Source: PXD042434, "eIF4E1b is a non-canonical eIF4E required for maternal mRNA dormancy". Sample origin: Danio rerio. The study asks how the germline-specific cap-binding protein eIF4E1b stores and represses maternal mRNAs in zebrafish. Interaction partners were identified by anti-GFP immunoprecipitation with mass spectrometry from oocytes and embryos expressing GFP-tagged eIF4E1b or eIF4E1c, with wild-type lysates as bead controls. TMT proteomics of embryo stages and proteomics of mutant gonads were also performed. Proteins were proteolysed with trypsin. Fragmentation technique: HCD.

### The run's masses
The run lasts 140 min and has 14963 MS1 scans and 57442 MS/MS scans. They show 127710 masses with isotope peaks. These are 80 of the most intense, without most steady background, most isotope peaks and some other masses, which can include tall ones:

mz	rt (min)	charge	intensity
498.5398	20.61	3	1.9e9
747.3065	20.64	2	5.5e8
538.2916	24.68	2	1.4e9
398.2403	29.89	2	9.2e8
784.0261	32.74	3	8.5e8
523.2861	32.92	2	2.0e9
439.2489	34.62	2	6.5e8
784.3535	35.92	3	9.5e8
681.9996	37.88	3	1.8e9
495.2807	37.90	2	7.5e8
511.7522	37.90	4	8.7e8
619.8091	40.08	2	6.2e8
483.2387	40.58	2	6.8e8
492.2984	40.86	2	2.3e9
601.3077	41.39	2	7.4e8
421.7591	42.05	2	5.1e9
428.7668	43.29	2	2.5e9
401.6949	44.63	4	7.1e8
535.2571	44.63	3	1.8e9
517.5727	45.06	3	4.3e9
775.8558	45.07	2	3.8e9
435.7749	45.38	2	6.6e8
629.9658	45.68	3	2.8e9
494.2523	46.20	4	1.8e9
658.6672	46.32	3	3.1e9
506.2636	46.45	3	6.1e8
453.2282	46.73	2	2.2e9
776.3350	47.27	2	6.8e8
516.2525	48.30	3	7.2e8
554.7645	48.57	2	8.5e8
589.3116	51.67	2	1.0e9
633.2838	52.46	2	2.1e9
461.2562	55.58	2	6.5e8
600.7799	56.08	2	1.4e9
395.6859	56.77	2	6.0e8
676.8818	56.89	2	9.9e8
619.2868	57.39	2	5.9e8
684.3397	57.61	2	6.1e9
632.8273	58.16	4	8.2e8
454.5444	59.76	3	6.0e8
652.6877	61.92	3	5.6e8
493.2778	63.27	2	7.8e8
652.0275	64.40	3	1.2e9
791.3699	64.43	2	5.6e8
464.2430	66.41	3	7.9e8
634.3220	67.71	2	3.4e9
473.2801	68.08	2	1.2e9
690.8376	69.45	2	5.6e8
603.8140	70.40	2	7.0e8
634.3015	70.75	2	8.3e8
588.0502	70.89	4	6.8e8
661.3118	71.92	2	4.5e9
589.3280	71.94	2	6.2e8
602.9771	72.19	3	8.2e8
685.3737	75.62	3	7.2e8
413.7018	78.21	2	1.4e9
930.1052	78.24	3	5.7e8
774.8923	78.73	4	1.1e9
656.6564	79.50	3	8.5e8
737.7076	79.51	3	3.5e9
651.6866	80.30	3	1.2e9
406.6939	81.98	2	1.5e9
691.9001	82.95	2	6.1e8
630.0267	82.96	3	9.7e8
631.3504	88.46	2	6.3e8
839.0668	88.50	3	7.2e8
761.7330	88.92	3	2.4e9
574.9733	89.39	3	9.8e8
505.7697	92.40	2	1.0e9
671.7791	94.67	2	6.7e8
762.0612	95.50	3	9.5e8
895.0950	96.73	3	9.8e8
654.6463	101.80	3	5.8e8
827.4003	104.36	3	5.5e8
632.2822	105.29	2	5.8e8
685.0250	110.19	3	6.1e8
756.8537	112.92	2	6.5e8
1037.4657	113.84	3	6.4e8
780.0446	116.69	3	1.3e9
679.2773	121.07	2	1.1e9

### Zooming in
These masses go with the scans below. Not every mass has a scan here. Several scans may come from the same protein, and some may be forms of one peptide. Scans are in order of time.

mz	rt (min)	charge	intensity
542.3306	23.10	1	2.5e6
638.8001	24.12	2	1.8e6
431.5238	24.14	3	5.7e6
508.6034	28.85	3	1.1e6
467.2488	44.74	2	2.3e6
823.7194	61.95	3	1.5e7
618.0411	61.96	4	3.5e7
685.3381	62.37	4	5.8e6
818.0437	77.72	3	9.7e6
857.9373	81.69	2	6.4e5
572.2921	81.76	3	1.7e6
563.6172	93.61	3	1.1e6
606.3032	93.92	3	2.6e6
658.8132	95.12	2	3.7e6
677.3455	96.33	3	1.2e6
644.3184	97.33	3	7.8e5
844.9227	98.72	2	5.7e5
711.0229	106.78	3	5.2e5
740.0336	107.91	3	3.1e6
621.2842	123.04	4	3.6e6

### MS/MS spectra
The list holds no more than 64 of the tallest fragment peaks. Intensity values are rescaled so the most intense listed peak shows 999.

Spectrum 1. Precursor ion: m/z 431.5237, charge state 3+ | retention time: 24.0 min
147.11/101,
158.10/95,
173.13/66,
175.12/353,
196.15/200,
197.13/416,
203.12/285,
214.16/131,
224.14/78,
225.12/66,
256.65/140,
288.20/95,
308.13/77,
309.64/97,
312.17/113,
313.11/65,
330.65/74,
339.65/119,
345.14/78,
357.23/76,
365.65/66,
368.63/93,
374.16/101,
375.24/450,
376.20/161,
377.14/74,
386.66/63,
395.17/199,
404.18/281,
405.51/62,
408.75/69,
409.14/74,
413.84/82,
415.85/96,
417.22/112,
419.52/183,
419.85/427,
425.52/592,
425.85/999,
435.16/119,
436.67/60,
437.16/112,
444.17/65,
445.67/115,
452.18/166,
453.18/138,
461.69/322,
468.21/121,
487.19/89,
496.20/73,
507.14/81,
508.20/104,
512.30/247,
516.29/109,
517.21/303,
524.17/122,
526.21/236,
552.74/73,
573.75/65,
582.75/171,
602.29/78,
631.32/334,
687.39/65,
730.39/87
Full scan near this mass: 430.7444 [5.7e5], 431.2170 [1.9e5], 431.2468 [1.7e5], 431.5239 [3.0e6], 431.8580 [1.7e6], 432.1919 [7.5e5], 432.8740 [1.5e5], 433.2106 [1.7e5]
Sequence: QLEDEQHSLR and a calcium ion in place of two protons (+37.947 Da), position not fixed by the fragments
How sure: good
Labelled peaks:
147.11/101 <?>,
158.10/95 <?>,
173.13/66 <?>,
175.12/353 <y1>,
196.15/200 <?>,
197.13/416 <?>,
203.12/285 <?>,
214.16/131 <a2>,
224.14/78 <b2-H2O>,
225.12/66 <b2-NH3>,
256.65/140 <y4^2>,
288.20/95 <y2>,
308.13/77 <y7^3>,
309.64/97 <?>,
312.17/113 <y5-NH3^2>,
313.11/65 <?>,
330.65/74 <?>,
339.65/119 <?>,
345.14/78 <?>,
357.23/76 <y3-H2O>,
365.65/66 <?>,
368.63/93 <?>,
374.16/101 <?>,
375.24/450 <y3>,
376.20/161 <y6-H2O^2>,
377.14/74 <?>,
386.66/63 <?>,
395.17/199 <int. EQH>,
404.18/281 <?>,
405.51/62 <?>,
408.75/69 <?>,
409.14/74 <?>,
413.84/82 <?>,
415.85/96 <?>,
417.22/112 <?>,
419.52/183 <?>,
419.85/427 <?>,
425.52/592 <parent-H2O^3>,
425.85/999 <parent-NH3^3>,
435.16/119 <?>,
436.67/60 <?>,
437.16/112 <?>,
444.17/65 <?>,
445.67/115 <?>,
452.18/166 <?>,
453.18/138 <y7-NH3^2>,
461.69/322 <y7^2>,
468.21/121 <?>,
487.19/89 <?>,
496.20/73 <?>,
507.14/81 <b4-NH3>,
508.20/104 <?>,
512.30/247 <y4>,
516.29/109 <?>,
517.21/303 <y8-H2O^2>,
524.17/122 <b4>,
526.21/236 <y8^2>,
552.74/73 <?>,
573.75/65 <y9-H2O^2>,
582.75/171 <y9^2>,
602.29/78 <?>,
631.32/334 <?>,
687.39/65 <?>,
730.39/87 <?>

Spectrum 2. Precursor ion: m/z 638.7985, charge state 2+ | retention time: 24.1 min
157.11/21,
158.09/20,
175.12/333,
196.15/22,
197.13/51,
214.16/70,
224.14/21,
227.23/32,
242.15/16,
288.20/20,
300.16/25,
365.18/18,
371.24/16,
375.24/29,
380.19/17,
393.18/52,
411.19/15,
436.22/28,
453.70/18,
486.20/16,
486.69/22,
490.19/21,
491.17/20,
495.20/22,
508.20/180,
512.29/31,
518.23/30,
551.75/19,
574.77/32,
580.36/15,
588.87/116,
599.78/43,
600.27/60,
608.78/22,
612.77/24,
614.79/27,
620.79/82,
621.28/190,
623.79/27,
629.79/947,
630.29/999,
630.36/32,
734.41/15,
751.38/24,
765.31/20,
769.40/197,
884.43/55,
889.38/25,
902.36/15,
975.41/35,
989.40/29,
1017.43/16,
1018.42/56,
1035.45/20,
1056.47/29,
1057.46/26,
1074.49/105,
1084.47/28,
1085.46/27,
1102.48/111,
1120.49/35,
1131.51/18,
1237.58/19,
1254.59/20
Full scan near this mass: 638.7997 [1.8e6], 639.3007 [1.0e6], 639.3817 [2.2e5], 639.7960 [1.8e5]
Compared with scan 1, this peptide measures about 15.97 Da lighter. Shared peaks include scan 1's y1, y2, y3 and y4. Shifted by that mass, divided by the ion's charge: that scan's b4 to 508.20, y8^2 to 518.23, y9^2 to 574.77.
Sequence: QLEDEQHSLR with a sodium ion in place of a proton (+21.982 Da) (unlocalised)
How sure: good
Labelled peaks:
157.11/21 <y1-H2O>,
158.09/20 <y1-NH3>,
175.12/333 <y1>,
196.15/22 <?>,
197.13/51 <?>,
214.16/70 <a2>,
224.14/21 <b2-H2O>,
227.23/32 <?>,
242.15/16 <b2>,
288.20/20 <y2>,
300.16/25 <?>,
365.18/18 <a3>,
371.24/16 <?>,
375.24/29 <y3>,
380.19/17 <?>,
393.18/52 <b3>,
411.19/15 <?>,
436.22/28 <?>,
453.70/18 <?>,
486.20/16 <b8-H2O^2>,
486.69/22 <b8-NH3^2>,
490.19/21 <b4-H2O>,
491.17/20 <b4-NH3>,
495.20/22 <b8^2>,
508.20/180 <b4>,
512.29/31 <y4>,
518.23/30 <y8^2>,
551.75/19 <b9^2>,
574.77/32 <y9^2>,
580.36/15 <?>,
588.87/116 <?>,
599.78/43 <?>,
600.27/60 <?>,
608.78/22 <?>,
612.77/24 <?>,
614.79/27 <?>,
620.79/82 <?>,
621.28/190 <?>,
623.79/27 <?>,
629.79/947 <parent-H2O^2>,
630.29/999 <parent-NH3^2>,
630.36/32 <?>,
734.41/15 <?>,
751.38/24 <y6-H2O>,
765.31/20 <b6>,
769.40/197 <y6>,
884.43/55 <y7>,
889.38/25 <?>,
902.36/15 <b7>,
975.41/35 <?>,
989.40/29 <b8>,
1017.43/16 <y8-H2O>,
1018.42/56 <y8-NH3>,
1035.45/20 <y8>,
1056.47/29 <?>,
1057.46/26 <?>,
1074.49/105 <a9>,
1084.47/28 <b9-H2O>,
1085.46/27 <b9-NH3>,
1102.48/111 <b9>,
1120.49/35 <?>,
1131.51/18 <y9-NH3>,
1237.58/19 <?>,
1254.59/20 <?>

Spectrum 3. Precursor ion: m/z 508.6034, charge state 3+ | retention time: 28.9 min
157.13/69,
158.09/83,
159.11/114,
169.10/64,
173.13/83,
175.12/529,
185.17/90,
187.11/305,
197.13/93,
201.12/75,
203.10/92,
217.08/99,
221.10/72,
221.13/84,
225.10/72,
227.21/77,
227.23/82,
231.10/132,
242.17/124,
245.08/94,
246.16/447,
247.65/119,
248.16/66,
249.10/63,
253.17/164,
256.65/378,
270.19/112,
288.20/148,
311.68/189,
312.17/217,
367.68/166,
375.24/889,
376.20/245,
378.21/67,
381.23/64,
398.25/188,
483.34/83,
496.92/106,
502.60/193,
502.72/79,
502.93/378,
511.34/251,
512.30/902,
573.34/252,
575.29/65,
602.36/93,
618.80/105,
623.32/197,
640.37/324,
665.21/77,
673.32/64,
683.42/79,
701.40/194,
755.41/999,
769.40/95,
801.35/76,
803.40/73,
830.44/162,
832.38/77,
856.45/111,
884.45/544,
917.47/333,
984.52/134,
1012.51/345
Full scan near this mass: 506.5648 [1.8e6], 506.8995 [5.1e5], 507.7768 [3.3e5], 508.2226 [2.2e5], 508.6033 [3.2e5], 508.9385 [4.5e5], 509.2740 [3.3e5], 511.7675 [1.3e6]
Against scan 1, this peptide measures about 231.24 Da heavier. Recurring here: scan 1's y1, y2, y3, y4 and y4^2. Moved by the same mass: that scan's b4 to 755.41 (b6 here).
Sequence: LRQLEDEQHSLR
How sure: firm
Labelled peaks:
157.13/69 <?>,
158.09/83 <y1-NH3>,
159.11/114 <?>,
169.10/64 <?>,
173.13/83 <int. SL-CO>,
175.12/529 <y1>,
185.17/90 <?>,
187.11/305 <?>,
197.13/93 <?>,
201.12/75 <int. SL>,
203.10/92 <?>,
217.08/99 <int. ED-CO>,
221.10/72 <?>,
221.13/84 <?>,
225.10/72 <int. HS>,
227.21/77 <?>,
227.23/82 <?>,
231.10/132 <?>,
242.17/124 <?>,
245.08/94 <int. ED>,
246.16/447 <?>,
247.65/119 <y4-H2O^2>,
248.16/66 <?>,
249.10/63 <?>,
253.17/164 <b2-NH3>,
256.65/378 <y4^2>,
270.19/112 <b2>,
288.20/148 <y2>,
311.68/189 <y5-H2O^2>,
312.17/217 <y5-NH3^2>,
367.68/166 <?>,
375.24/889 <y3>,
376.20/245 <y6-H2O^2>,
378.21/67 <b6^2>,
381.23/64 <b3-NH3>,
398.25/188 <b3>,
483.34/83 <a4>,
496.92/106 <?>,
502.60/193 <parent-H2O^3>,
502.72/79 <?>,
502.93/378 <parent-NH3^3>,
511.34/251 <b4>,
512.30/902 <y4>,
573.34/252 <?>,
575.29/65 <b9^2>,
602.36/93 <?>,
618.80/105 <b10^2>,
623.32/197 <y5-NH3>,
640.37/324 <?>,
665.21/77 <?>,
673.32/64 <?>,
683.42/79 <?>,
701.40/194 <?>,
755.41/999 <b6>,
769.40/95 <y6>,
801.35/76 <?>,
803.40/73 <?>,
830.44/162 <?>,
832.38/77 <?>,
856.45/111 <a7>,
884.45/544 <b7>,
917.47/333 <?>,
984.52/134 <a8>,
1012.51/345 <b8>
Likely co-fragmented peptide: VSEQGELVR, charge 2, m/z 508.77; its peaks: b2 187.11, y5 573.34, y6 701.40, y7 830.44, y8 917.47

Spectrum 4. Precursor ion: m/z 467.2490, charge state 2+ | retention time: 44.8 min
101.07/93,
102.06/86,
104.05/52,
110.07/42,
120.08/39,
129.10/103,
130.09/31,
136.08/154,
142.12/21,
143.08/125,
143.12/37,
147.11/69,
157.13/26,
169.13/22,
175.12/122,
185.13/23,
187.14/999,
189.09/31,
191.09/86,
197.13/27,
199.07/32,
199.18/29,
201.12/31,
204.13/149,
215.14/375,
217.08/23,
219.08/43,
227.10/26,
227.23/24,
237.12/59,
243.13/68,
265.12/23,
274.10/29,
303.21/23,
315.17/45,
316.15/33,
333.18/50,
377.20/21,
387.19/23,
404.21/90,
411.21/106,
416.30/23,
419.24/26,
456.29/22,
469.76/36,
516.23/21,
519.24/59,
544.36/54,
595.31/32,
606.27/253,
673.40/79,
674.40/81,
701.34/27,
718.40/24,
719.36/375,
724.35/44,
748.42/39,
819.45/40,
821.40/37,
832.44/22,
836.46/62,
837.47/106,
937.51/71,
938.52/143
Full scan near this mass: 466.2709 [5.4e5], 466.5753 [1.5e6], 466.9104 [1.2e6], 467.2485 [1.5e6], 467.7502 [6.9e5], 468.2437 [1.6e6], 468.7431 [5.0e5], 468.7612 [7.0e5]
Sequence: TLLSDAEGK
How sure: firm
Labelled peaks:
101.07/93 <?>,
102.06/86 <immonium E>,
104.05/52 <?>,
110.07/42 <?>,
120.08/39 <?>,
129.10/103 <y1-H2O>,
130.09/31 <y1-NH3>,
136.08/154 <?>,
142.12/21 <?>,
143.08/125 <?>,
143.12/37 <?>,
147.11/69 <y1>,
157.13/26 <?>,
169.13/22 <?>,
175.12/122 <?>,
185.13/23 <?>,
187.14/999 <a2>,
189.09/31 <?>,
191.09/86 <?>,
197.13/27 <b2-H2O>,
199.07/32 <?>,
199.18/29 <?>,
201.12/31 <int. LS>,
204.13/149 <y2>,
215.14/375 <b2>,
217.08/23 <?>,
219.08/43 <?>,
227.10/26 <?>,
227.23/24 <?>,
237.12/59 <?>,
243.13/68 <?>,
265.12/23 <?>,
274.10/29 <int. SDA>,
303.21/23 <?>,
315.17/45 <y3-H2O>,
316.15/33 <y3-NH3>,
333.18/50 <y3>,
377.20/21 <?>,
387.19/23 <y4-NH3>,
404.21/90 <y4>,
411.21/106 <?>,
416.30/23 <?>,
419.24/26 <?>,
456.29/22 <?>,
469.76/36 <?>,
516.23/21 <?>,
519.24/59 <y5>,
544.36/54 <?>,
595.31/32 <?>,
606.27/253 <y6>,
673.40/79 <?>,
674.40/81 <?>,
701.34/27 <y7-H2O>,
718.40/24 <?>,
719.36/375 <y7>,
724.35/44 <?>,
748.42/39 <?>,
819.45/40 <?>,
821.40/37 <?>,
832.44/22 <y8>,
836.46/62 <?>,
837.47/106 <?>,
937.51/71 <?>,
938.52/143 <?>

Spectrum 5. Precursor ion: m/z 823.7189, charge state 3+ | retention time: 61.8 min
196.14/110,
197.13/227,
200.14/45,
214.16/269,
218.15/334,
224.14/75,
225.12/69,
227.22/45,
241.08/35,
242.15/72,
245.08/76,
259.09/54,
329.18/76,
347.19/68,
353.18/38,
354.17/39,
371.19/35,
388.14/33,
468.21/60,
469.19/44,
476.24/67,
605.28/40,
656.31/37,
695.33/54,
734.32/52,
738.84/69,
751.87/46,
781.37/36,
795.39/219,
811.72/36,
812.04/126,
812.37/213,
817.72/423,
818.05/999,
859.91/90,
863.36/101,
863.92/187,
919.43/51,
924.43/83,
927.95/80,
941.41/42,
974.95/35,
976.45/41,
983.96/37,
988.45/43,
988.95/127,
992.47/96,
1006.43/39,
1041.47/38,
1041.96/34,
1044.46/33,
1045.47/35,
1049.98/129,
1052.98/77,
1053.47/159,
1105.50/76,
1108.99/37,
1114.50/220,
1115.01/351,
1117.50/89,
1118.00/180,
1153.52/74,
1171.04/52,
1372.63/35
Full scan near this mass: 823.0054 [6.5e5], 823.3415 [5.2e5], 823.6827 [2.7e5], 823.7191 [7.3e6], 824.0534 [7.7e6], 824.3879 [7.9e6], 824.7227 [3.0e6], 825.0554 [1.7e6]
Relative to scan 1, the neutral mass is about 1176.59 Da heavier. Moved by the same mass, divided by the ion's charge: scan 1's y7^2 to 1049.98 (y17^2 here), y8^2 to 1114.50 (y18^2 here), y9^2 to 1171.04 (y19^2 here).
Sequence: QLEDEQHSLREQLEEEEEAK
How sure: firm
Labelled peaks:
196.14/110 <?>,
197.13/227 <?>,
200.14/45 <y2-H2O>,
214.16/269 <a2>,
218.15/334 <y2>,
224.14/75 <b2-H2O>,
225.12/69 <b2-NH3>,
227.22/45 <?>,
241.08/35 <int. EE-H2O>,
242.15/72 <b2>,
245.08/76 <int. ED>,
259.09/54 <int. EE>,
329.18/76 <y3-H2O>,
347.19/68 <y3>,
353.18/38 <b3-H2O>,
354.17/39 <b3-NH3>,
371.19/35 <b3>,
388.14/33 <int. EEE>,
468.21/60 <b4-H2O>,
469.19/44 <b4-NH3>,
476.24/67 <y4>,
605.28/40 <y5>,
656.31/37 <?>,
695.33/54 <y11^2>,
734.32/52 <y6>,
738.84/69 <b12-NH3^2>,
751.87/46 <y12^2>,
781.37/36 <?>,
795.39/219 <y13^2>,
811.72/36 <?>,
812.04/126 <?>,
812.37/213 <?>,
817.72/423 <parent-H2O^3>,
818.05/999 <parent-NH3^3>,
859.91/90 <b14-NH3^2>,
863.36/101 <y7>,
863.92/187 <y14^2>,
919.43/51 <y15-NH3^2>,
924.43/83 <b15-NH3^2>,
927.95/80 <y15^2>,
941.41/42 <?>,
974.95/35 <?>,
976.45/41 <y8>,
983.96/37 <?>,
988.45/43 <b16-H2O^2>,
988.95/127 <b16-NH3^2>,
992.47/96 <y16^2>,
1006.43/39 <?>,
1041.47/38 <y17-NH3^2>,
1041.96/34 <?>,
1044.46/33 <?>,
1045.47/35 <?>,
1049.98/129 <y17^2>,
1052.98/77 <b17-H2O^2>,
1053.47/159 <b17-NH3^2>,
1105.50/76 <y18-H2O^2>,
1108.99/37 <?>,
1114.50/220 <y18^2>,
1115.01/351 <y18^2 isotope>,
1117.50/89 <b18-H2O^2>,
1118.00/180 <b18-NH3^2>,
1153.52/74 <b19-NH3^2>,
1171.04/52 <y19^2>,
1372.63/35 <y11-NH3>

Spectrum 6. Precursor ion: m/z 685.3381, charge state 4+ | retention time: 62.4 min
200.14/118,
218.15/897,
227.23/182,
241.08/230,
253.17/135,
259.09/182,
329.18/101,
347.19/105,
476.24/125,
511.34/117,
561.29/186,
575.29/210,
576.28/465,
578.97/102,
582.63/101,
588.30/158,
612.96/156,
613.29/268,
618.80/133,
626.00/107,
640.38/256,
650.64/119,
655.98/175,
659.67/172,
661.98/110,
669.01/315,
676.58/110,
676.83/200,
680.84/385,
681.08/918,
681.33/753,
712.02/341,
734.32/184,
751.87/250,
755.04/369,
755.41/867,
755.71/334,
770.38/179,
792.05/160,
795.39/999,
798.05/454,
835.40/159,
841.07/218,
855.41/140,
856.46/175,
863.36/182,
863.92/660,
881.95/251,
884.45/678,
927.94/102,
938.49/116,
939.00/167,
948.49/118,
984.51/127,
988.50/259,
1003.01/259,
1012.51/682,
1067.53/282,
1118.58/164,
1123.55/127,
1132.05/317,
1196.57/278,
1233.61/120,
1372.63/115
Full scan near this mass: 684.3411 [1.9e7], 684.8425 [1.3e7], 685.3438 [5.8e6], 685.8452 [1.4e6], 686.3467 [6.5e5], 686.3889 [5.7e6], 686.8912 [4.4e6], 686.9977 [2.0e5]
Against scan 5, this peptide measures about 269.19 Da heavier. Recurring here: that scan's y3, y4, y6, y7, y12^2, y13^2, y14^2 and y15^2. Moved by the same mass: that scan's b2 to 511.34 (b4 here), b3 to 640.38 (b5 here).
Sequence: LRQLEDEQHSLREQLEEEEEAK
How sure: firm
Labelled peaks:
200.14/118 <y2-H2O>,
218.15/897 <y2>,
227.23/182 <?>,
241.08/230 <int. EE-H2O>,
253.17/135 <b2-NH3>,
259.09/182 <int. EE>,
329.18/101 <y3-H2O>,
347.19/105 <y3>,
476.24/125 <y4>,
511.34/117 <b4>,
561.29/186 <?>,
575.29/210 <b9^2>,
576.28/465 <y14^3>,
578.97/102 <?>,
582.63/101 <?>,
588.30/158 <b14^3>,
612.96/156 <?>,
613.29/268 <?>,
618.80/133 <b10^2>,
626.00/107 <b15^3>,
640.38/256 <b5>,
650.64/119 <?>,
655.98/175 <?>,
659.67/172 <?>,
661.98/110 <y16^3>,
669.01/315 <b16^3>,
676.58/110 <?>,
676.83/200 <?>,
680.84/385 <parent-H2O^4>,
681.08/918 <parent-NH3^4>,
681.33/753 <parent-NH3^4 isotope>,
712.02/341 <b17^3>,
734.32/184 <y6>,
751.87/250 <y12^2>,
755.04/369 <b18^3>,
755.41/867 <b6>,
755.71/334 <?>,
770.38/179 <?>,
792.05/160 <?>,
795.39/999 <y13^2>,
798.05/454 <b19^3>,
835.40/159 <?>,
841.07/218 <b20^3>,
855.41/140 <y14-NH3^2>,
856.46/175 <a7>,
863.36/182 <y7>,
863.92/660 <y14^2>,
881.95/251 <b14^2>,
884.45/678 <b7>,
927.94/102 <y15^2>,
938.49/116 <b15^2>,
939.00/167 <b15^2 isotope>,
948.49/118 <?>,
984.51/127 <a8>,
988.50/259 <?>,
1003.01/259 <b16^2>,
1012.51/682 <b8>,
1067.53/282 <b17^2>,
1118.58/164 <?>,
1123.55/127 <b18-NH3^2>,
1132.05/317 <b18^2>,
1196.57/278 <b19^2>,
1233.61/120 <?>,
1372.63/115 <y11-NH3>

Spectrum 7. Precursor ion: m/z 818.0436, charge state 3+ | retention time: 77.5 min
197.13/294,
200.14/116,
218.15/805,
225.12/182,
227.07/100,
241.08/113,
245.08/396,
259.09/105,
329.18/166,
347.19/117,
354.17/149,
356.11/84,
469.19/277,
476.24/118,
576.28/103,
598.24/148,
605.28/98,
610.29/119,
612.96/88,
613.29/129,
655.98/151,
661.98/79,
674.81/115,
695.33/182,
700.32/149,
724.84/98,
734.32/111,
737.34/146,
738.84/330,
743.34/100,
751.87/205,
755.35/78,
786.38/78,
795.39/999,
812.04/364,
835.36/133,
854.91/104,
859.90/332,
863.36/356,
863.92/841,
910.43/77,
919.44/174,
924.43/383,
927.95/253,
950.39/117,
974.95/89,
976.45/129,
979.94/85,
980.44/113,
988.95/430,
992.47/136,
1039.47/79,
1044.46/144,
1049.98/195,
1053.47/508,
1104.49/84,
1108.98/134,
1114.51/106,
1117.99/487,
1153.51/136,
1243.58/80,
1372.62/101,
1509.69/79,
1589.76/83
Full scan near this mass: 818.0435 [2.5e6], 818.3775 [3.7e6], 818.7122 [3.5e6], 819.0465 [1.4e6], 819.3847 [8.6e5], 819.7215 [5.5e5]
Compared with scan 5, the neutral mass is about 17.03 Da lighter. The peaks in common include that scan's y8, y11^2, y12^2, y14^2, y15^2, y16^2, y17^2 and y18^2. Moved by the same mass: scan 5's b2 to 225.12, b3 to 354.17.
Sequence: [-17.0265]-QLEDEQHSLREQLEEEEEAK
How sure: firm
Labelled peaks:
197.13/294 <a2>,
200.14/116 <y2-H2O>,
218.15/805 <y2>,
225.12/182 <b2>,
227.07/100 <int. ED-H2O>,
241.08/113 <int. EE-H2O>,
245.08/396 <int. ED>,
259.09/105 <int. EE>,
329.18/166 <y3-H2O>,
347.19/117 <y3>,
354.17/149 <b3>,
356.11/84 <?>,
469.19/277 <b4>,
476.24/118 <y4>,
576.28/103 <?>,
598.24/148 <b5>,
605.28/98 <y5>,
610.29/119 <b10^2>,
612.96/88 <?>,
613.29/129 <?>,
655.98/151 <?>,
661.98/79 <?>,
674.81/115 <b11^2>,
695.33/182 <y11^2>,
700.32/149 <y17^3>,
724.84/98 <?>,
734.32/111 <y6>,
737.34/146 <?>,
738.84/330 <b12^2>,
743.34/100 <y18^3>,
751.87/205 <y12^2>,
755.35/78 <?>,
786.38/78 <b13-H2O^2>,
795.39/999 <b13^2>,
812.04/364 <parent-H2O^3>,
835.36/133 <a7>,
854.91/104 <y14-H2O^2>,
859.90/332 <b14^2>,
863.36/356 <b7>,
863.92/841 <y14^2>,
910.43/77 <?>,
919.44/174 <y15-NH3^2>,
924.43/383 <b15^2>,
927.95/253 <y15^2>,
950.39/117 <b8>,
974.95/89 <?>,
976.45/129 <y8>,
979.94/85 <b16-H2O^2>,
980.44/113 <b16-NH3^2>,
988.95/430 <b16^2>,
992.47/136 <y16^2>,
1039.47/79 <?>,
1044.46/144 <b17-H2O^2>,
1049.98/195 <y17^2>,
1053.47/508 <b17^2>,
1104.49/84 <?>,
1108.98/134 <b18-H2O^2>,
1114.51/106 <y18^2>,
1117.99/487 <b18^2>,
1153.51/136 <b19^2>,
1243.58/80 <?>,
1372.62/101 <y11-NH3>,
1509.69/79 <?>,
1589.76/83 <b13>

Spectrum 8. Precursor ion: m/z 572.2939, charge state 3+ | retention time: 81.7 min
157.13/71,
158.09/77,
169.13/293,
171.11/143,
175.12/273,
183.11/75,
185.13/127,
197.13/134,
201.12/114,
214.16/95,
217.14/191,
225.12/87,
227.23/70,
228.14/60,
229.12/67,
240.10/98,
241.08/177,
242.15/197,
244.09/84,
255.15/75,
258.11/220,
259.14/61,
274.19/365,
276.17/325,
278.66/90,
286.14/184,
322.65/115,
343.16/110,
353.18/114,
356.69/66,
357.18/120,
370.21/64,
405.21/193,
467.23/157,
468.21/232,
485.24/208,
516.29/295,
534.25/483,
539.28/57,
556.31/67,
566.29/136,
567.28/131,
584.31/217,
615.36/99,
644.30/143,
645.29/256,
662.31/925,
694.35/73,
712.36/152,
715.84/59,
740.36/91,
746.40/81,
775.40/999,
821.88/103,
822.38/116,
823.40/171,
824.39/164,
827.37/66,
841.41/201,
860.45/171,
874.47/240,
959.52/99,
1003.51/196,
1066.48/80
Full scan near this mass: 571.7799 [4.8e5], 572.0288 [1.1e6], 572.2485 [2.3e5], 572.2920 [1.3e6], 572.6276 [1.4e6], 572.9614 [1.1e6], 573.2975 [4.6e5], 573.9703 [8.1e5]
Sequence: QLQDVQEVLQEETR
How sure: firm
Labelled peaks:
157.13/71 <?>,
158.09/77 <y1-NH3>,
169.13/293 <?>,
171.11/143 <?>,
175.12/273 <y1>,
183.11/75 <?>,
185.13/127 <?>,
197.13/134 <?>,
201.12/114 <int. EV-CO>,
214.16/95 <a2>,
217.14/191 <?>,
225.12/87 <b2-NH3>,
227.23/70 <?>,
228.14/60 <int. VQ>,
229.12/67 <int. EV>,
240.10/98 <int. QE-H2O>,
241.08/177 <?>,
242.15/197 <b2>,
244.09/84 <int. QD>,
255.15/75 <?>,
258.11/220 <int. QE>,
259.14/61 <y2-NH3>,
274.19/365 <?>,
276.17/325 <y2>,
278.66/90 <?>,
286.14/184 <?>,
322.65/115 <y5-H2O^2>,
343.16/110 <int. QDV>,
353.18/114 <b3-NH3>,
356.69/66 <?>,
357.18/120 <int. LQD>,
370.21/64 <b3>,
405.21/193 <y3>,
467.23/157 <b4-H2O>,
468.21/232 <b4-NH3>,
485.24/208 <b4>,
516.29/295 <?>,
534.25/483 <y4>,
539.28/57 <?>,
556.31/67 <a5>,
566.29/136 <?>,
567.28/131 <b5-NH3>,
584.31/217 <b5>,
615.36/99 <?>,
644.30/143 <y5-H2O>,
645.29/256 <y5-NH3>,
662.31/925 <y5>,
694.35/73 <b6-H2O>,
712.36/152 <b6>,
715.84/59 <?>,
740.36/91 <?>,
746.40/81 <?>,
775.40/999 <y6>,
821.88/103 <?>,
822.38/116 <?>,
823.40/171 <b7-H2O>,
824.39/164 <b7-NH3>,
827.37/66 <?>,
841.41/201 <b7>,
860.45/171 <?>,
874.47/240 <y7>,
959.52/99 <?>,
1003.51/196 <y8>,
1066.48/80 <?>

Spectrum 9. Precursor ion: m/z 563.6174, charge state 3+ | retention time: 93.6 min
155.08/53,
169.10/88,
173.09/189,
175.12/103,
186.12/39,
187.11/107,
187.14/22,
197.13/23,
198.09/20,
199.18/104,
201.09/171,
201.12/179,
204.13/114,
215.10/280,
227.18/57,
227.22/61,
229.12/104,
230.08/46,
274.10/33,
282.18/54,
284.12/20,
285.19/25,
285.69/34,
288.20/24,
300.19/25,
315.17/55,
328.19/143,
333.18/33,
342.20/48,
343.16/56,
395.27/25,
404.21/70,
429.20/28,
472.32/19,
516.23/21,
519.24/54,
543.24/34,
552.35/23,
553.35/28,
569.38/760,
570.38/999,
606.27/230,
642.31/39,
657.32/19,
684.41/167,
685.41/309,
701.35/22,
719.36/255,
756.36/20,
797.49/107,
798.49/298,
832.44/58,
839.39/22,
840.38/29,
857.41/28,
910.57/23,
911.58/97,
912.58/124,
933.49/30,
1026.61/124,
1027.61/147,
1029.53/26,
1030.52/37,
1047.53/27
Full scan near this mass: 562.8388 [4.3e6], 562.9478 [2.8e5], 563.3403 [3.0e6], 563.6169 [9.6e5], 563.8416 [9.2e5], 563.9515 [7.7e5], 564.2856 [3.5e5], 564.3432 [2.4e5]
Relative to scan 4, the neutral mass is about 755.35 Da heavier. The peaks in common include that scan's y2, y3, y4, y5, y6, y7 and y8.
Sequence: AELDNVNTLLSDAEGK
How sure: firm
Labelled peaks:
155.08/53 <?>,
169.10/88 <?>,
173.09/189 <a2>,
175.12/103 <?>,
186.12/39 <y2-H2O>,
187.11/107 <y2-NH3>,
187.14/22 <?>,
197.13/23 <?>,
198.09/20 <?>,
199.18/104 <?>,
201.09/171 <b2>,
201.12/179 <?>,
204.13/114 <y2>,
215.10/280 <?>,
227.18/57 <?>,
227.22/61 <?>,
229.12/104 <?>,
230.08/46 <?>,
274.10/33 <int. SDA>,
282.18/54 <?>,
284.12/20 <?>,
285.19/25 <?>,
285.69/34 <?>,
288.20/24 <?>,
300.19/25 <?>,
315.17/55 <y3-H2O>,
328.19/143 <?>,
333.18/33 <y3>,
342.20/48 <?>,
343.16/56 <int. LDN>,
395.27/25 <?>,
404.21/70 <y4>,
429.20/28 <b4>,
472.32/19 <?>,
516.23/21 <?>,
519.24/54 <y5>,
543.24/34 <b5>,
552.35/23 <?>,
553.35/28 <?>,
569.38/760 <?>,
570.38/999 <?>,
606.27/230 <y6>,
642.31/39 <b6>,
657.32/19 <?>,
684.41/167 <?>,
685.41/309 <?>,
701.35/22 <y7-H2O>,
719.36/255 <y7>,
756.36/20 <b7>,
797.49/107 <?>,
798.49/298 <?>,
832.44/58 <y8>,
839.39/22 <b8-H2O>,
840.38/29 <b8-NH3>,
857.41/28 <b8>,
910.57/23 <?>,
911.58/97 <?>,
912.58/124 <?>,
933.49/30 <y9>,
1026.61/124 <?>,
1027.61/147 <?>,
1029.53/26 <y10-H2O>,
1030.52/37 <?>,
1047.53/27 <y10>

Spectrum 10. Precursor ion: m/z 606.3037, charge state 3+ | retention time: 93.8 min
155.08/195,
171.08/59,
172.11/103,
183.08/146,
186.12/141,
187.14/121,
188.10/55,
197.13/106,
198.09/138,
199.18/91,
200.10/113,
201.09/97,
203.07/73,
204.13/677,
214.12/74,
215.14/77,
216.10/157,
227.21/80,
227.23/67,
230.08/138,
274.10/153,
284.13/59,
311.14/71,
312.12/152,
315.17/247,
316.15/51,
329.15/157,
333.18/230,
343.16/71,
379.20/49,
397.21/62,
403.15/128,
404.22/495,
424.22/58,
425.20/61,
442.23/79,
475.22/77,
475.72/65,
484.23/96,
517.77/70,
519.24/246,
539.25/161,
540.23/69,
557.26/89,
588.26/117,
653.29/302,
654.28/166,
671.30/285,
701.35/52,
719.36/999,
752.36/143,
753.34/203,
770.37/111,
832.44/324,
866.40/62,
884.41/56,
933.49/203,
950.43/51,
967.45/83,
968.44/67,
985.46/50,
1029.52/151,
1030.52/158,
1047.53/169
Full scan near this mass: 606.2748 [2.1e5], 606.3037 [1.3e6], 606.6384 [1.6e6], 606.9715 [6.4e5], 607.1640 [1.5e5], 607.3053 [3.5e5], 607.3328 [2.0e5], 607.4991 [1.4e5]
Against scan 9, the neutral mass is about 128.06 Da heavier. Shared peaks include scan 9's y2, y3, y4, y5, y7, y8, y9 and y10. Shifted by that mass: scan 9's b2 to 329.15 (b3 here), b4 to 557.26 (b5 here), b5 to 671.30 (b6 here), b6 to 770.37 (b7 here), b7 to 884.41 (b8 here).
Sequence: QAELDNVNTLLSDAEGK
How sure: firm
Labelled peaks:
155.08/195 <?>,
171.08/59 <?>,
172.11/103 <a2>,
183.08/146 <b2-NH3>,
186.12/141 <y2-H2O>,
187.14/121 <int. TL-CO>,
188.10/55 <int. NT-CO>,
197.13/106 <int. TL-H2O>,
198.09/138 <int. NT-H2O>,
199.18/91 <?>,
200.10/113 <b2>,
201.09/97 <int. AE>,
203.07/73 <int. SD>,
204.13/677 <y2>,
214.12/74 <int. NV>,
215.14/77 <int. TL>,
216.10/157 <int. NT>,
227.21/80 <?>,
227.23/67 <?>,
230.08/138 <int. DN>,
274.10/153 <int. SDA>,
284.13/59 <?>,
311.14/71 <b3-H2O>,
312.12/152 <b3-NH3>,
315.17/247 <y3-H2O>,
316.15/51 <y3-NH3>,
329.15/157 <b3>,
333.18/230 <y3>,
343.16/71 <int. LDN>,
379.20/49 <?>,
397.21/62 <?>,
403.15/128 <int. SDAE>,
404.22/495 <y4>,
424.22/58 <b4-H2O>,
425.20/61 <b4-NH3>,
442.23/79 <b4>,
475.22/77 <?>,
475.72/65 <?>,
484.23/96 <?>,
517.77/70 <?>,
519.24/246 <y5>,
539.25/161 <b5-H2O>,
540.23/69 <b5-NH3>,
557.26/89 <b5>,
588.26/117 <y6-H2O>,
653.29/302 <b6-H2O>,
654.28/166 <b6-NH3>,
671.30/285 <b6>,
701.35/52 <y7-H2O>,
719.36/999 <y7>,
752.36/143 <b7-H2O>,
753.34/203 <b7-NH3>,
770.37/111 <b7>,
832.44/324 <y8>,
866.40/62 <b8-H2O>,
884.41/56 <b8>,
933.49/203 <y9>,
950.43/51 <?>,
967.45/83 <b9-H2O>,
968.44/67 <b9-NH3>,
985.46/50 <b9>,
1029.52/151 <y10-H2O>,
1030.52/158 <y10-NH3>,
1047.53/169 <y10>

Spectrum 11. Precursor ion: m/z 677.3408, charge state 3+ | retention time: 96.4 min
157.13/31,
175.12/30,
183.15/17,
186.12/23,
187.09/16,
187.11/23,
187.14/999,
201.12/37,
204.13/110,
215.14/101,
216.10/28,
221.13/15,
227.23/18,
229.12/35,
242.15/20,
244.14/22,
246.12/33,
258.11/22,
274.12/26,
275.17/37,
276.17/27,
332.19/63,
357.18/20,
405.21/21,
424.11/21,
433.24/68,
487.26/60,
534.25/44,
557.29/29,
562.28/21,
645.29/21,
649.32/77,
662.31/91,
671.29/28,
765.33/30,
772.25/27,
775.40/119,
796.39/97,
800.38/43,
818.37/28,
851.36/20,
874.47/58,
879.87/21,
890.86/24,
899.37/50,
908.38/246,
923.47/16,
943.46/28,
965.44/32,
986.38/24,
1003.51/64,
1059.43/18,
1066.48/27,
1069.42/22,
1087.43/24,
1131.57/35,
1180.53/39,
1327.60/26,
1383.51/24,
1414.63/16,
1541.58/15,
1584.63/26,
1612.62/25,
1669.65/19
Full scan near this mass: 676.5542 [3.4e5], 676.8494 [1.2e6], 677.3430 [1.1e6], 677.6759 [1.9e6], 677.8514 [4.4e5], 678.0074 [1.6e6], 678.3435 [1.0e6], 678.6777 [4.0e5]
Against scan 8, this peptide measures about 315.14 Da heavier. Shared peaks include scan 8's y1, y2, y3, y4, y5, y6, y7 and y8. Shifted by that mass: that scan's b2 to 557.29 (b5 here), b4 to 800.38 (b7 here).
Sequence: VESQLQDVQEVLQEETR
How sure: firm
Labelled peaks:
157.13/31 <?>,
175.12/30 <y1>,
183.15/17 <?>,
186.12/23 <?>,
187.09/16 <?>,
187.11/23 <?>,
187.14/999 <?>,
201.12/37 <a2>,
204.13/110 <?>,
215.14/101 <?>,
216.10/28 <?>,
221.13/15 <?>,
227.23/18 <?>,
229.12/35 <b2>,
242.15/20 <?>,
244.14/22 <?>,
246.12/33 <?>,
258.11/22 <?>,
274.12/26 <?>,
275.17/37 <?>,
276.17/27 <y2>,
332.19/63 <?>,
357.18/20 <?>,
405.21/21 <y3>,
424.11/21 <?>,
433.24/68 <?>,
487.26/60 <?>,
534.25/44 <y4>,
557.29/29 <b5>,
562.28/21 <?>,
645.29/21 <y5-NH3>,
649.32/77 <?>,
662.31/91 <y5>,
671.29/28 <?>,
765.33/30 <?>,
772.25/27 <?>,
775.40/119 <y6>,
796.39/97 <?>,
800.38/43 <b7>,
818.37/28 <?>,
851.36/20 <?>,
874.47/58 <y7>,
879.87/21 <?>,
890.86/24 <?>,
899.37/50 <?>,
908.38/246 <?>,
923.47/16 <?>,
943.46/28 <?>,
965.44/32 <?>,
986.38/24 <?>,
1003.51/64 <y8>,
1059.43/18 <?>,
1066.48/27 <?>,
1069.42/22 <?>,
1087.43/24 <?>,
1131.57/35 <y9>,
1180.53/39 <?>,
1327.60/26 <?>,
1383.51/24 <?>,
1414.63/16 <?>,
1541.58/15 <?>,
1584.63/26 <?>,
1612.62/25 <?>,
1669.65/19 <?>

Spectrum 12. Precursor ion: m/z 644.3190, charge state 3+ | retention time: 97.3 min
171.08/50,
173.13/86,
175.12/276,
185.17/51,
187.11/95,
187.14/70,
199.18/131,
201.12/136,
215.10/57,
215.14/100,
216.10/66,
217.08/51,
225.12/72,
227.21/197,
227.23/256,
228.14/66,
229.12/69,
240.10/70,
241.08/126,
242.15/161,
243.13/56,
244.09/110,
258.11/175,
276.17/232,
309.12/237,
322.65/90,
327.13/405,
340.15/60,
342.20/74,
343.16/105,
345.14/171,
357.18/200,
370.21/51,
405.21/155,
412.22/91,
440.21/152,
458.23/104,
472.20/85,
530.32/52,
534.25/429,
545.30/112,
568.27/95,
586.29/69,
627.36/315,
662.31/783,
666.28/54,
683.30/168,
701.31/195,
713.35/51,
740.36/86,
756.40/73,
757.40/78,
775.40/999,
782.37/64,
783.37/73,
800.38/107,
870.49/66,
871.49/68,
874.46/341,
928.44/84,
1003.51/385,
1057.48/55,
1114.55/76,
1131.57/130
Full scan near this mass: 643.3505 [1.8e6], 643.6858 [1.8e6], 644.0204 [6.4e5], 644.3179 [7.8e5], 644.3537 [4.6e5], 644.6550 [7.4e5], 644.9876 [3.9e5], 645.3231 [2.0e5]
Relative to scan 11, the neutral mass is about 99.07 Da lighter. Shared peaks include scan 11's y2, y3, y4, y5, y6, y7, y8 and y9. Moved by the same mass: scan 11's b5 to 458.23 (b4 here), b7 to 701.31 (b6 here).
Sequence: ESQLQDVQEVLQEETR
How sure: firm
Labelled peaks:
171.08/50 <?>,
173.13/86 <?>,
175.12/276 <y1>,
185.17/51 <?>,
187.11/95 <int. DV-CO>,
187.14/70 <?>,
199.18/131 <?>,
201.12/136 <int. EV-CO>,
215.10/57 <int. DV>,
215.14/100 <?>,
216.10/66 <int. SQ>,
217.08/51 <b2>,
225.12/72 <?>,
227.21/197 <?>,
227.23/256 <?>,
228.14/66 <int. VQ>,
229.12/69 <int. EV>,
240.10/70 <int. QE-H2O>,
241.08/126 <?>,
242.15/161 <int. QL>,
243.13/56 <?>,
244.09/110 <int. QD>,
258.11/175 <int. QE>,
276.17/232 <y2>,
309.12/237 <?>,
322.65/90 <y5-H2O^2>,
327.13/405 <b3-H2O>,
340.15/60 <?>,
342.20/74 <int. EVL>,
343.16/105 <int. QDV>,
345.14/171 <b3>,
357.18/200 <int. LQD>,
370.21/51 <int. QLQ>,
405.21/155 <y3>,
412.22/91 <?>,
440.21/152 <b4-H2O>,
458.23/104 <b4>,
472.20/85 <int. DVQE>,
530.32/52 <?>,
534.25/429 <y4>,
545.30/112 <?>,
568.27/95 <b5-H2O>,
586.29/69 <b5>,
627.36/315 <?>,
662.31/783 <y5>,
666.28/54 <?>,
683.30/168 <b6-H2O>,
701.31/195 <b6>,
713.35/51 <?>,
740.36/86 <?>,
756.40/73 <?>,
757.40/78 <?>,
775.40/999 <y6>,
782.37/64 <b7-H2O>,
783.37/73 <?>,
800.38/107 <b7>,
870.49/66 <?>,
871.49/68 <?>,
874.46/341 <y7>,
928.44/84 <b8>,
1003.51/385 <y8>,
1057.48/55 <b9>,
1114.55/76 <y9-NH3>,
1131.57/130 <y9>

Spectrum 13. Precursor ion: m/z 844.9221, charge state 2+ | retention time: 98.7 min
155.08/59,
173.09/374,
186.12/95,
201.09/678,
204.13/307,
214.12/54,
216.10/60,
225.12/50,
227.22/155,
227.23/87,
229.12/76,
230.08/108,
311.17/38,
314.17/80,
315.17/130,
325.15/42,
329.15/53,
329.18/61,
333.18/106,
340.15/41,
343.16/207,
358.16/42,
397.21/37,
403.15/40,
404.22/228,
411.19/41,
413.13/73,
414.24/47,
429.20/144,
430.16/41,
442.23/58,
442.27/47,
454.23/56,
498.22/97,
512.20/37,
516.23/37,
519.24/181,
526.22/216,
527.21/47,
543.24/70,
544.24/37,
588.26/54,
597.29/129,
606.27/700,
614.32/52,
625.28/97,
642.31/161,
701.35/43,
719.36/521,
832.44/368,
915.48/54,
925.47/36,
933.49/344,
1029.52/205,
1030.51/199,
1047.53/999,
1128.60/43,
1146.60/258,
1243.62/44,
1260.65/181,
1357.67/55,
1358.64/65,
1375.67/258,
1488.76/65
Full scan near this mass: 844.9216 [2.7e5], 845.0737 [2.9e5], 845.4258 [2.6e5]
Same neutral mass as scan 9, at another charge, but 5 min later. Recurring here: scan 9's y3, y4, y5, y6, y7, y8, y9 and y10.
Sequence: AELDNVNTLLSDAEGK
How sure: firm
Labelled peaks:
155.08/59 <?>,
173.09/374 <a2>,
186.12/95 <y2-H2O>,
201.09/678 <b2>,
204.13/307 <y2>,
214.12/54 <int. NV>,
216.10/60 <int. NT>,
225.12/50 <?>,
227.22/155 <?>,
227.23/87 <?>,
229.12/76 <int. LD>,
230.08/108 <int. DN>,
311.17/38 <int. NTL-H2O>,
314.17/80 <b3>,
315.17/130 <y3-H2O>,
325.15/42 <?>,
329.15/53 <int. DNV>,
329.18/61 <int. NTL>,
333.18/106 <y3>,
340.15/41 <int. ELD-H2O>,
343.16/207 <int. LDN>,
358.16/42 <int. ELD>,
397.21/37 <?>,
403.15/40 <int. SDAE>,
404.22/228 <y4>,
411.19/41 <b4-H2O>,
413.13/73 <?>,
414.24/47 <?>,
429.20/144 <b4>,
430.16/41 <?>,
442.23/58 <int. LDNV>,
442.27/47 <int. NTLL>,
454.23/56 <?>,
498.22/97 <?>,
512.20/37 <?>,
516.23/37 <?>,
519.24/181 <y5>,
526.22/216 <b5-NH3>,
527.21/47 <?>,
543.24/70 <b5>,
544.24/37 <?>,
588.26/54 <y6-H2O>,
597.29/129 <?>,
606.27/700 <y6>,
614.32/52 <a6>,
625.28/97 <b6-NH3>,
642.31/161 <b6>,
701.35/43 <y7-H2O>,
719.36/521 <y7>,
832.44/368 <y8>,
915.48/54 <y9-H2O>,
925.47/36 <?>,
933.49/344 <y9>,
1029.52/205 <y10-H2O>,
1030.51/199 <y10-NH3>,
1047.53/999 <y10>,
1128.60/43 <y11-H2O>,
1146.60/258 <y11>,
1243.62/44 <y12-NH3>,
1260.65/181 <y12>,
1357.67/55 <y13-H2O>,
1358.64/65 <y13-NH3>,
1375.67/258 <y13>,
1488.76/65 <y14>

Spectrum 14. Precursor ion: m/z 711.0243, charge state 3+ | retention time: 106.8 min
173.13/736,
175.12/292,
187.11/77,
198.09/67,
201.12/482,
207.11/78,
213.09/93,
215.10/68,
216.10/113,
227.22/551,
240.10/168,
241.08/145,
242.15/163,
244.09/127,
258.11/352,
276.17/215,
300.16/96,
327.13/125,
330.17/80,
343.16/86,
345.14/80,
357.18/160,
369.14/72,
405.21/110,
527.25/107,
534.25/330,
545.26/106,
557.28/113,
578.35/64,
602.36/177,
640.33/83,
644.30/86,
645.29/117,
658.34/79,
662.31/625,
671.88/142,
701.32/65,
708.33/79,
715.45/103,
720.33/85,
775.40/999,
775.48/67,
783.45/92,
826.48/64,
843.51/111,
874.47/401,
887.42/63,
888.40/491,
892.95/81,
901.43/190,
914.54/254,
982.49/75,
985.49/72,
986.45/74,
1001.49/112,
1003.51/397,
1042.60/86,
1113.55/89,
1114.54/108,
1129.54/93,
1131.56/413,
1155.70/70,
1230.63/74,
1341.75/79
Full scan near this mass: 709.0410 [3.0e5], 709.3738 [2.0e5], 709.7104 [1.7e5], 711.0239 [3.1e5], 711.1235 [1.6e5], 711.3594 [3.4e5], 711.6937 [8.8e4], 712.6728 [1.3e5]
Relative to scan 11, this peptide measures about 101.05 Da heavier. Recurring here: scan 11's y2, y3, y4, y5, y6, y7, y8 and y9. Shifted by that mass: scan 11's b2 to 330.17 (b3 here), b5 to 658.34 (b6 here), b7 to 901.43 (b8 here).
Sequence: TVESQLQDVQEVLQEETR
How sure: firm
Labelled peaks:
173.13/736 <a2>,
175.12/292 <y1>,
187.11/77 <int. DV-CO>,
198.09/67 <int. SQ-H2O>,
201.12/482 <b2>,
207.11/78 <?>,
213.09/93 <?>,
215.10/68 <int. DV>,
216.10/113 <int. SQ>,
227.22/551 <?>,
240.10/168 <int. QE-H2O>,
241.08/145 <?>,
242.15/163 <int. QL>,
244.09/127 <int. QD>,
258.11/352 <int. QE>,
276.17/215 <y2>,
300.16/96 <?>,
327.13/125 <int. ESQ-H2O>,
330.17/80 <b3>,
343.16/86 <int. QDV>,
345.14/80 <int. ESQ>,
357.18/160 <int. LQD>,
369.14/72 <?>,
405.21/110 <y3>,
527.25/107 <b5-H2O>,
534.25/330 <y4>,
545.26/106 <b5>,
557.28/113 <y9-H2O^2>,
578.35/64 <?>,
602.36/177 <?>,
640.33/83 <b6-H2O>,
644.30/86 <y5-H2O>,
645.29/117 <y5-NH3>,
658.34/79 <b6>,
662.31/625 <y5>,
671.88/142 <?>,
701.32/65 <?>,
708.33/79 <?>,
715.45/103 <?>,
720.33/85 <?>,
775.40/999 <y6>,
775.48/67 <?>,
783.45/92 <?>,
826.48/64 <?>,
843.51/111 <?>,
874.47/401 <y7>,
887.42/63 <?>,
888.40/491 <?>,
892.95/81 <?>,
901.43/190 <b8>,
914.54/254 <?>,
982.49/75 <b9-H2O>,
985.49/72 <y8-H2O>,
986.45/74 <?>,
1001.49/112 <?>,
1003.51/397 <y8>,
1042.60/86 <?>,
1113.55/89 <y9-H2O>,
1114.54/108 <y9-NH3>,
1129.54/93 <?>,
1131.56/413 <y9>,
1155.70/70 <?>,
1230.63/74 <y10>,
1341.75/79 <?>

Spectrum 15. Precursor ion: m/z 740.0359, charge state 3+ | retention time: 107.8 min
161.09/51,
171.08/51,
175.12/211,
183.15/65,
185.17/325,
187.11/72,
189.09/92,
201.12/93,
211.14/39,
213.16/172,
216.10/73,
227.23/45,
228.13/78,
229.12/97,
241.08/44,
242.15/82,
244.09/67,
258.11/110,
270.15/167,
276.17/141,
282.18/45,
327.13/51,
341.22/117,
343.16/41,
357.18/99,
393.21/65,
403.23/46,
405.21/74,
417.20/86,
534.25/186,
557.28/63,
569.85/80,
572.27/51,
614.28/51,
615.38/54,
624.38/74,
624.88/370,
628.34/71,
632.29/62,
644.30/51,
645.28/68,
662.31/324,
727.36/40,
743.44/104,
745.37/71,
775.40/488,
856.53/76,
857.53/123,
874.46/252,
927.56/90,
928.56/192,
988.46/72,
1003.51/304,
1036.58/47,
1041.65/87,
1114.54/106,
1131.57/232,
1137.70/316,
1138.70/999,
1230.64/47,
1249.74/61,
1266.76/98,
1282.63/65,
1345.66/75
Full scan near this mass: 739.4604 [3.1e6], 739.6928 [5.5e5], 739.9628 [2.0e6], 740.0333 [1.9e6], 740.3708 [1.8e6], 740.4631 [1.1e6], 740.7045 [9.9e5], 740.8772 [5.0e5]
Relative to scan 14, this peptide measures about 87.03 Da heavier. Shared peaks include that scan's y3, y4, y5, y6, y7, y8, y9 and y10. Shifted by that mass: scan 14's b3 to 417.20 (b4 here), b5 to 632.29 (b6 here), b6 to 745.37 (b7 here), b8 to 988.46 (b9 here).
Sequence: STVESQLQDVQEVLQEETR
How sure: firm
Labelled peaks:
161.09/51 <a2>,
171.08/51 <b2-H2O>,
175.12/211 <y1>,
183.15/65 <?>,
185.17/325 <int. VL-CO>,
187.11/72 <?>,
189.09/92 <b2>,
201.12/93 <int. TV>,
211.14/39 <?>,
213.16/172 <int. VL>,
216.10/73 <int. SQ>,
227.23/45 <?>,
228.13/78 <int. VQ>,
229.12/97 <int. VE>,
241.08/44 <?>,
242.15/82 <int. QL>,
244.09/67 <int. QD>,
258.11/110 <int. QE>,
270.15/167 <b3-H2O>,
276.17/141 <y2>,
282.18/45 <?>,
327.13/51 <?>,
341.22/117 <int. VLQ>,
343.16/41 <int. QDV>,
357.18/99 <int. LQD>,
393.21/65 <?>,
403.23/46 <?>,
405.21/74 <y3>,
417.20/86 <b4>,
534.25/186 <y4>,
557.28/63 <y9-H2O^2>,
569.85/80 <?>,
572.27/51 <?>,
614.28/51 <b6-H2O>,
615.38/54 <?>,
624.38/74 <?>,
624.88/370 <?>,
628.34/71 <?>,
632.29/62 <b6>,
644.30/51 <y5-H2O>,
645.28/68 <y5-NH3>,
662.31/324 <y5>,
727.36/40 <b7-H2O>,
743.44/104 <?>,
745.37/71 <b7>,
775.40/488 <y6>,
856.53/76 <?>,
857.53/123 <?>,
874.46/252 <y7>,
927.56/90 <?>,
928.56/192 <?>,
988.46/72 <b9>,
1003.51/304 <y8>,
1036.58/47 <?>,
1041.65/87 <?>,
1114.54/106 <y9-NH3>,
1131.57/232 <y9>,
1137.70/316 <?>,
1138.70/999 <?>,
1230.64/47 <y10>,
1249.74/61 <?>,
1266.76/98 <?>,
1282.63/65 <?>,
1345.66/75 <y11>

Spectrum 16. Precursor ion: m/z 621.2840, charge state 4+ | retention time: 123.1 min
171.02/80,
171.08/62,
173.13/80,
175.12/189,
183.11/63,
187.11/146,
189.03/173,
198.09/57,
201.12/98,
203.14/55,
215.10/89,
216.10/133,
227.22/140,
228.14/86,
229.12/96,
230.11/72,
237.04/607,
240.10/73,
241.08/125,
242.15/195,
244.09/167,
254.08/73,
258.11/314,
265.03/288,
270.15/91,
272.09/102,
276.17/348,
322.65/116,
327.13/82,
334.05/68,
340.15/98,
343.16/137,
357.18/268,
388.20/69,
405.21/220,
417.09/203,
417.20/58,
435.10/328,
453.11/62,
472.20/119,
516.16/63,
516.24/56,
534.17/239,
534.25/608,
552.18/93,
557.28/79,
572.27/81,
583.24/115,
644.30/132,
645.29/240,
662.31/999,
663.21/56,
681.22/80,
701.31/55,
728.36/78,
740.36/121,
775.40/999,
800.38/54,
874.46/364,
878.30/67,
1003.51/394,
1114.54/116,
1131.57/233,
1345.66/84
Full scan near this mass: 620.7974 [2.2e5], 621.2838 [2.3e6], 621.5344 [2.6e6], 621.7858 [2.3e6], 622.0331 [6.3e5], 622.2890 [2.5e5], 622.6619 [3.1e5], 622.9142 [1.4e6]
Relative to scan 15, the neutral mass is about 264.02 Da heavier. The peaks in common include that scan's y3, y4, y5, y6, y7, y8, y9 and y11. Shifted by that mass: scan 15's b2 to 453.11 (b4 here), b4 to 681.22 (b6 here).
Sequence: DC[+45.9877]STVESQLQDVQEVLQEETR
How sure: good
Labelled peaks:
171.02/80 <?>,
171.08/62 <?>,
173.13/80 <int. TV-CO>,
175.12/189 <y1>,
183.11/63 <int. TV-H2O>,
187.11/146 <int. DV-CO>,
189.03/173 <?>,
198.09/57 <int. SQ-H2O>,
201.12/98 <int. TV>,
203.14/55 <?>,
215.10/89 <int. DV>,
216.10/133 <int. SQ>,
227.22/140 <?>,
228.14/86 <int. VQ>,
229.12/96 <int. VE>,
230.11/72 <int. QE-CO>,
237.04/607 <a2>,
240.10/73 <int. QE-H2O>,
241.08/125 <?>,
242.15/195 <int. QL>,
244.09/167 <int. QD>,
254.08/73 <?>,
258.11/314 <int. QE>,
265.03/288 <b2>,
270.15/91 <?>,
272.09/102 <?>,
276.17/348 <y2>,
322.65/116 <y5-H2O^2>,
327.13/82 <?>,
334.05/68 <b3-H2O>,
340.15/98 <?>,
343.16/137 <int. QDV>,
357.18/268 <int. LQD>,
388.20/69 <y6^2>,
405.21/220 <y3>,
417.09/203 <?>,
417.20/58 <int. STVE>,
435.10/328 <b4-H2O>,
453.11/62 <b4>,
472.20/119 <int. DVQE>,
516.16/63 <?>,
516.24/56 <y4-H2O>,
534.17/239 <b5-H2O>,
534.25/608 <y4>,
552.18/93 <b5>,
557.28/79 <y9-H2O^2>,
572.27/81 <?>,
583.24/115 <?>,
644.30/132 <y5-H2O>,
645.29/240 <y5-NH3>,
662.31/999 <y5>,
663.21/56 <b6-H2O>,
681.22/80 <b6>,
701.31/55 <?>,
728.36/78 <y12-H2O^2>,
740.36/121 <?>,
775.40/999 <y6>,
800.38/54 <?>,
874.46/364 <y7>,
878.30/67 <b8-H2O>,
1003.51/394 <y8>,
1114.54/116 <y9-NH3>,
1131.57/233 <y9>,
1345.66/84 <y11>

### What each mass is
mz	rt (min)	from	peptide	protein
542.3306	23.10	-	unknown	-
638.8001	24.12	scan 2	QLEDEQHSLR with a sodium ion in place of a proton (+21.982 Da); the site is not settled	myh9b
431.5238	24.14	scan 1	QLEDEQHSLR with a calcium ion in place of two protons (+37.947 Da); the site is not settled	myh9b
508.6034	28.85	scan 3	LRQLEDEQHSLR	myh9b
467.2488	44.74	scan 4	TLLSDAEGK	myh9b
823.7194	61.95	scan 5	QLEDEQHSLREQLEEEEEAK	myh9b
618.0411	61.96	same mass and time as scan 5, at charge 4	QLEDEQHSLREQLEEEEEAK	myh9b
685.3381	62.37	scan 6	LRQLEDEQHSLREQLEEEEEAK	myh9b
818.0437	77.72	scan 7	[-17.0265]-QLEDEQHSLREQLEEEEEAK	myh9b
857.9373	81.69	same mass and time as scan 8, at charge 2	QLQDVQEVLQEETR	myh9b
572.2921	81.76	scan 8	QLQDVQEVLQEETR	myh9b
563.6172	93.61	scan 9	AELDNVNTLLSDAEGK	myh9b
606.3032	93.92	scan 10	QAELDNVNTLLSDAEGK	myh9b
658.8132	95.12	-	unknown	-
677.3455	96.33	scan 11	VESQLQDVQEVLQEETR	myh9b
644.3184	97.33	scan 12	ESQLQDVQEVLQEETR	myh9b
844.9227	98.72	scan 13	AELDNVNTLLSDAEGK	myh9b
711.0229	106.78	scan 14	TVESQLQDVQEVLQEETR	myh9b
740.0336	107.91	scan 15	STVESQLQDVQEVLQEETR	myh9b
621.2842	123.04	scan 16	DC[+45.9877]STVESQLQDVQEVLQEETR	myh9b

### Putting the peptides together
- Scans 1, 2, 3, 4, 5, 6, 7, 8, 9, 10, 11, 12, 13, 14, 15 and 16: 13 peptides of Myosin-9 isoform X1 (myh9b, A0AC58J082). These scans cover residues 1282-1298, 1305-1325 and 1334-1355 of its 1960 residues.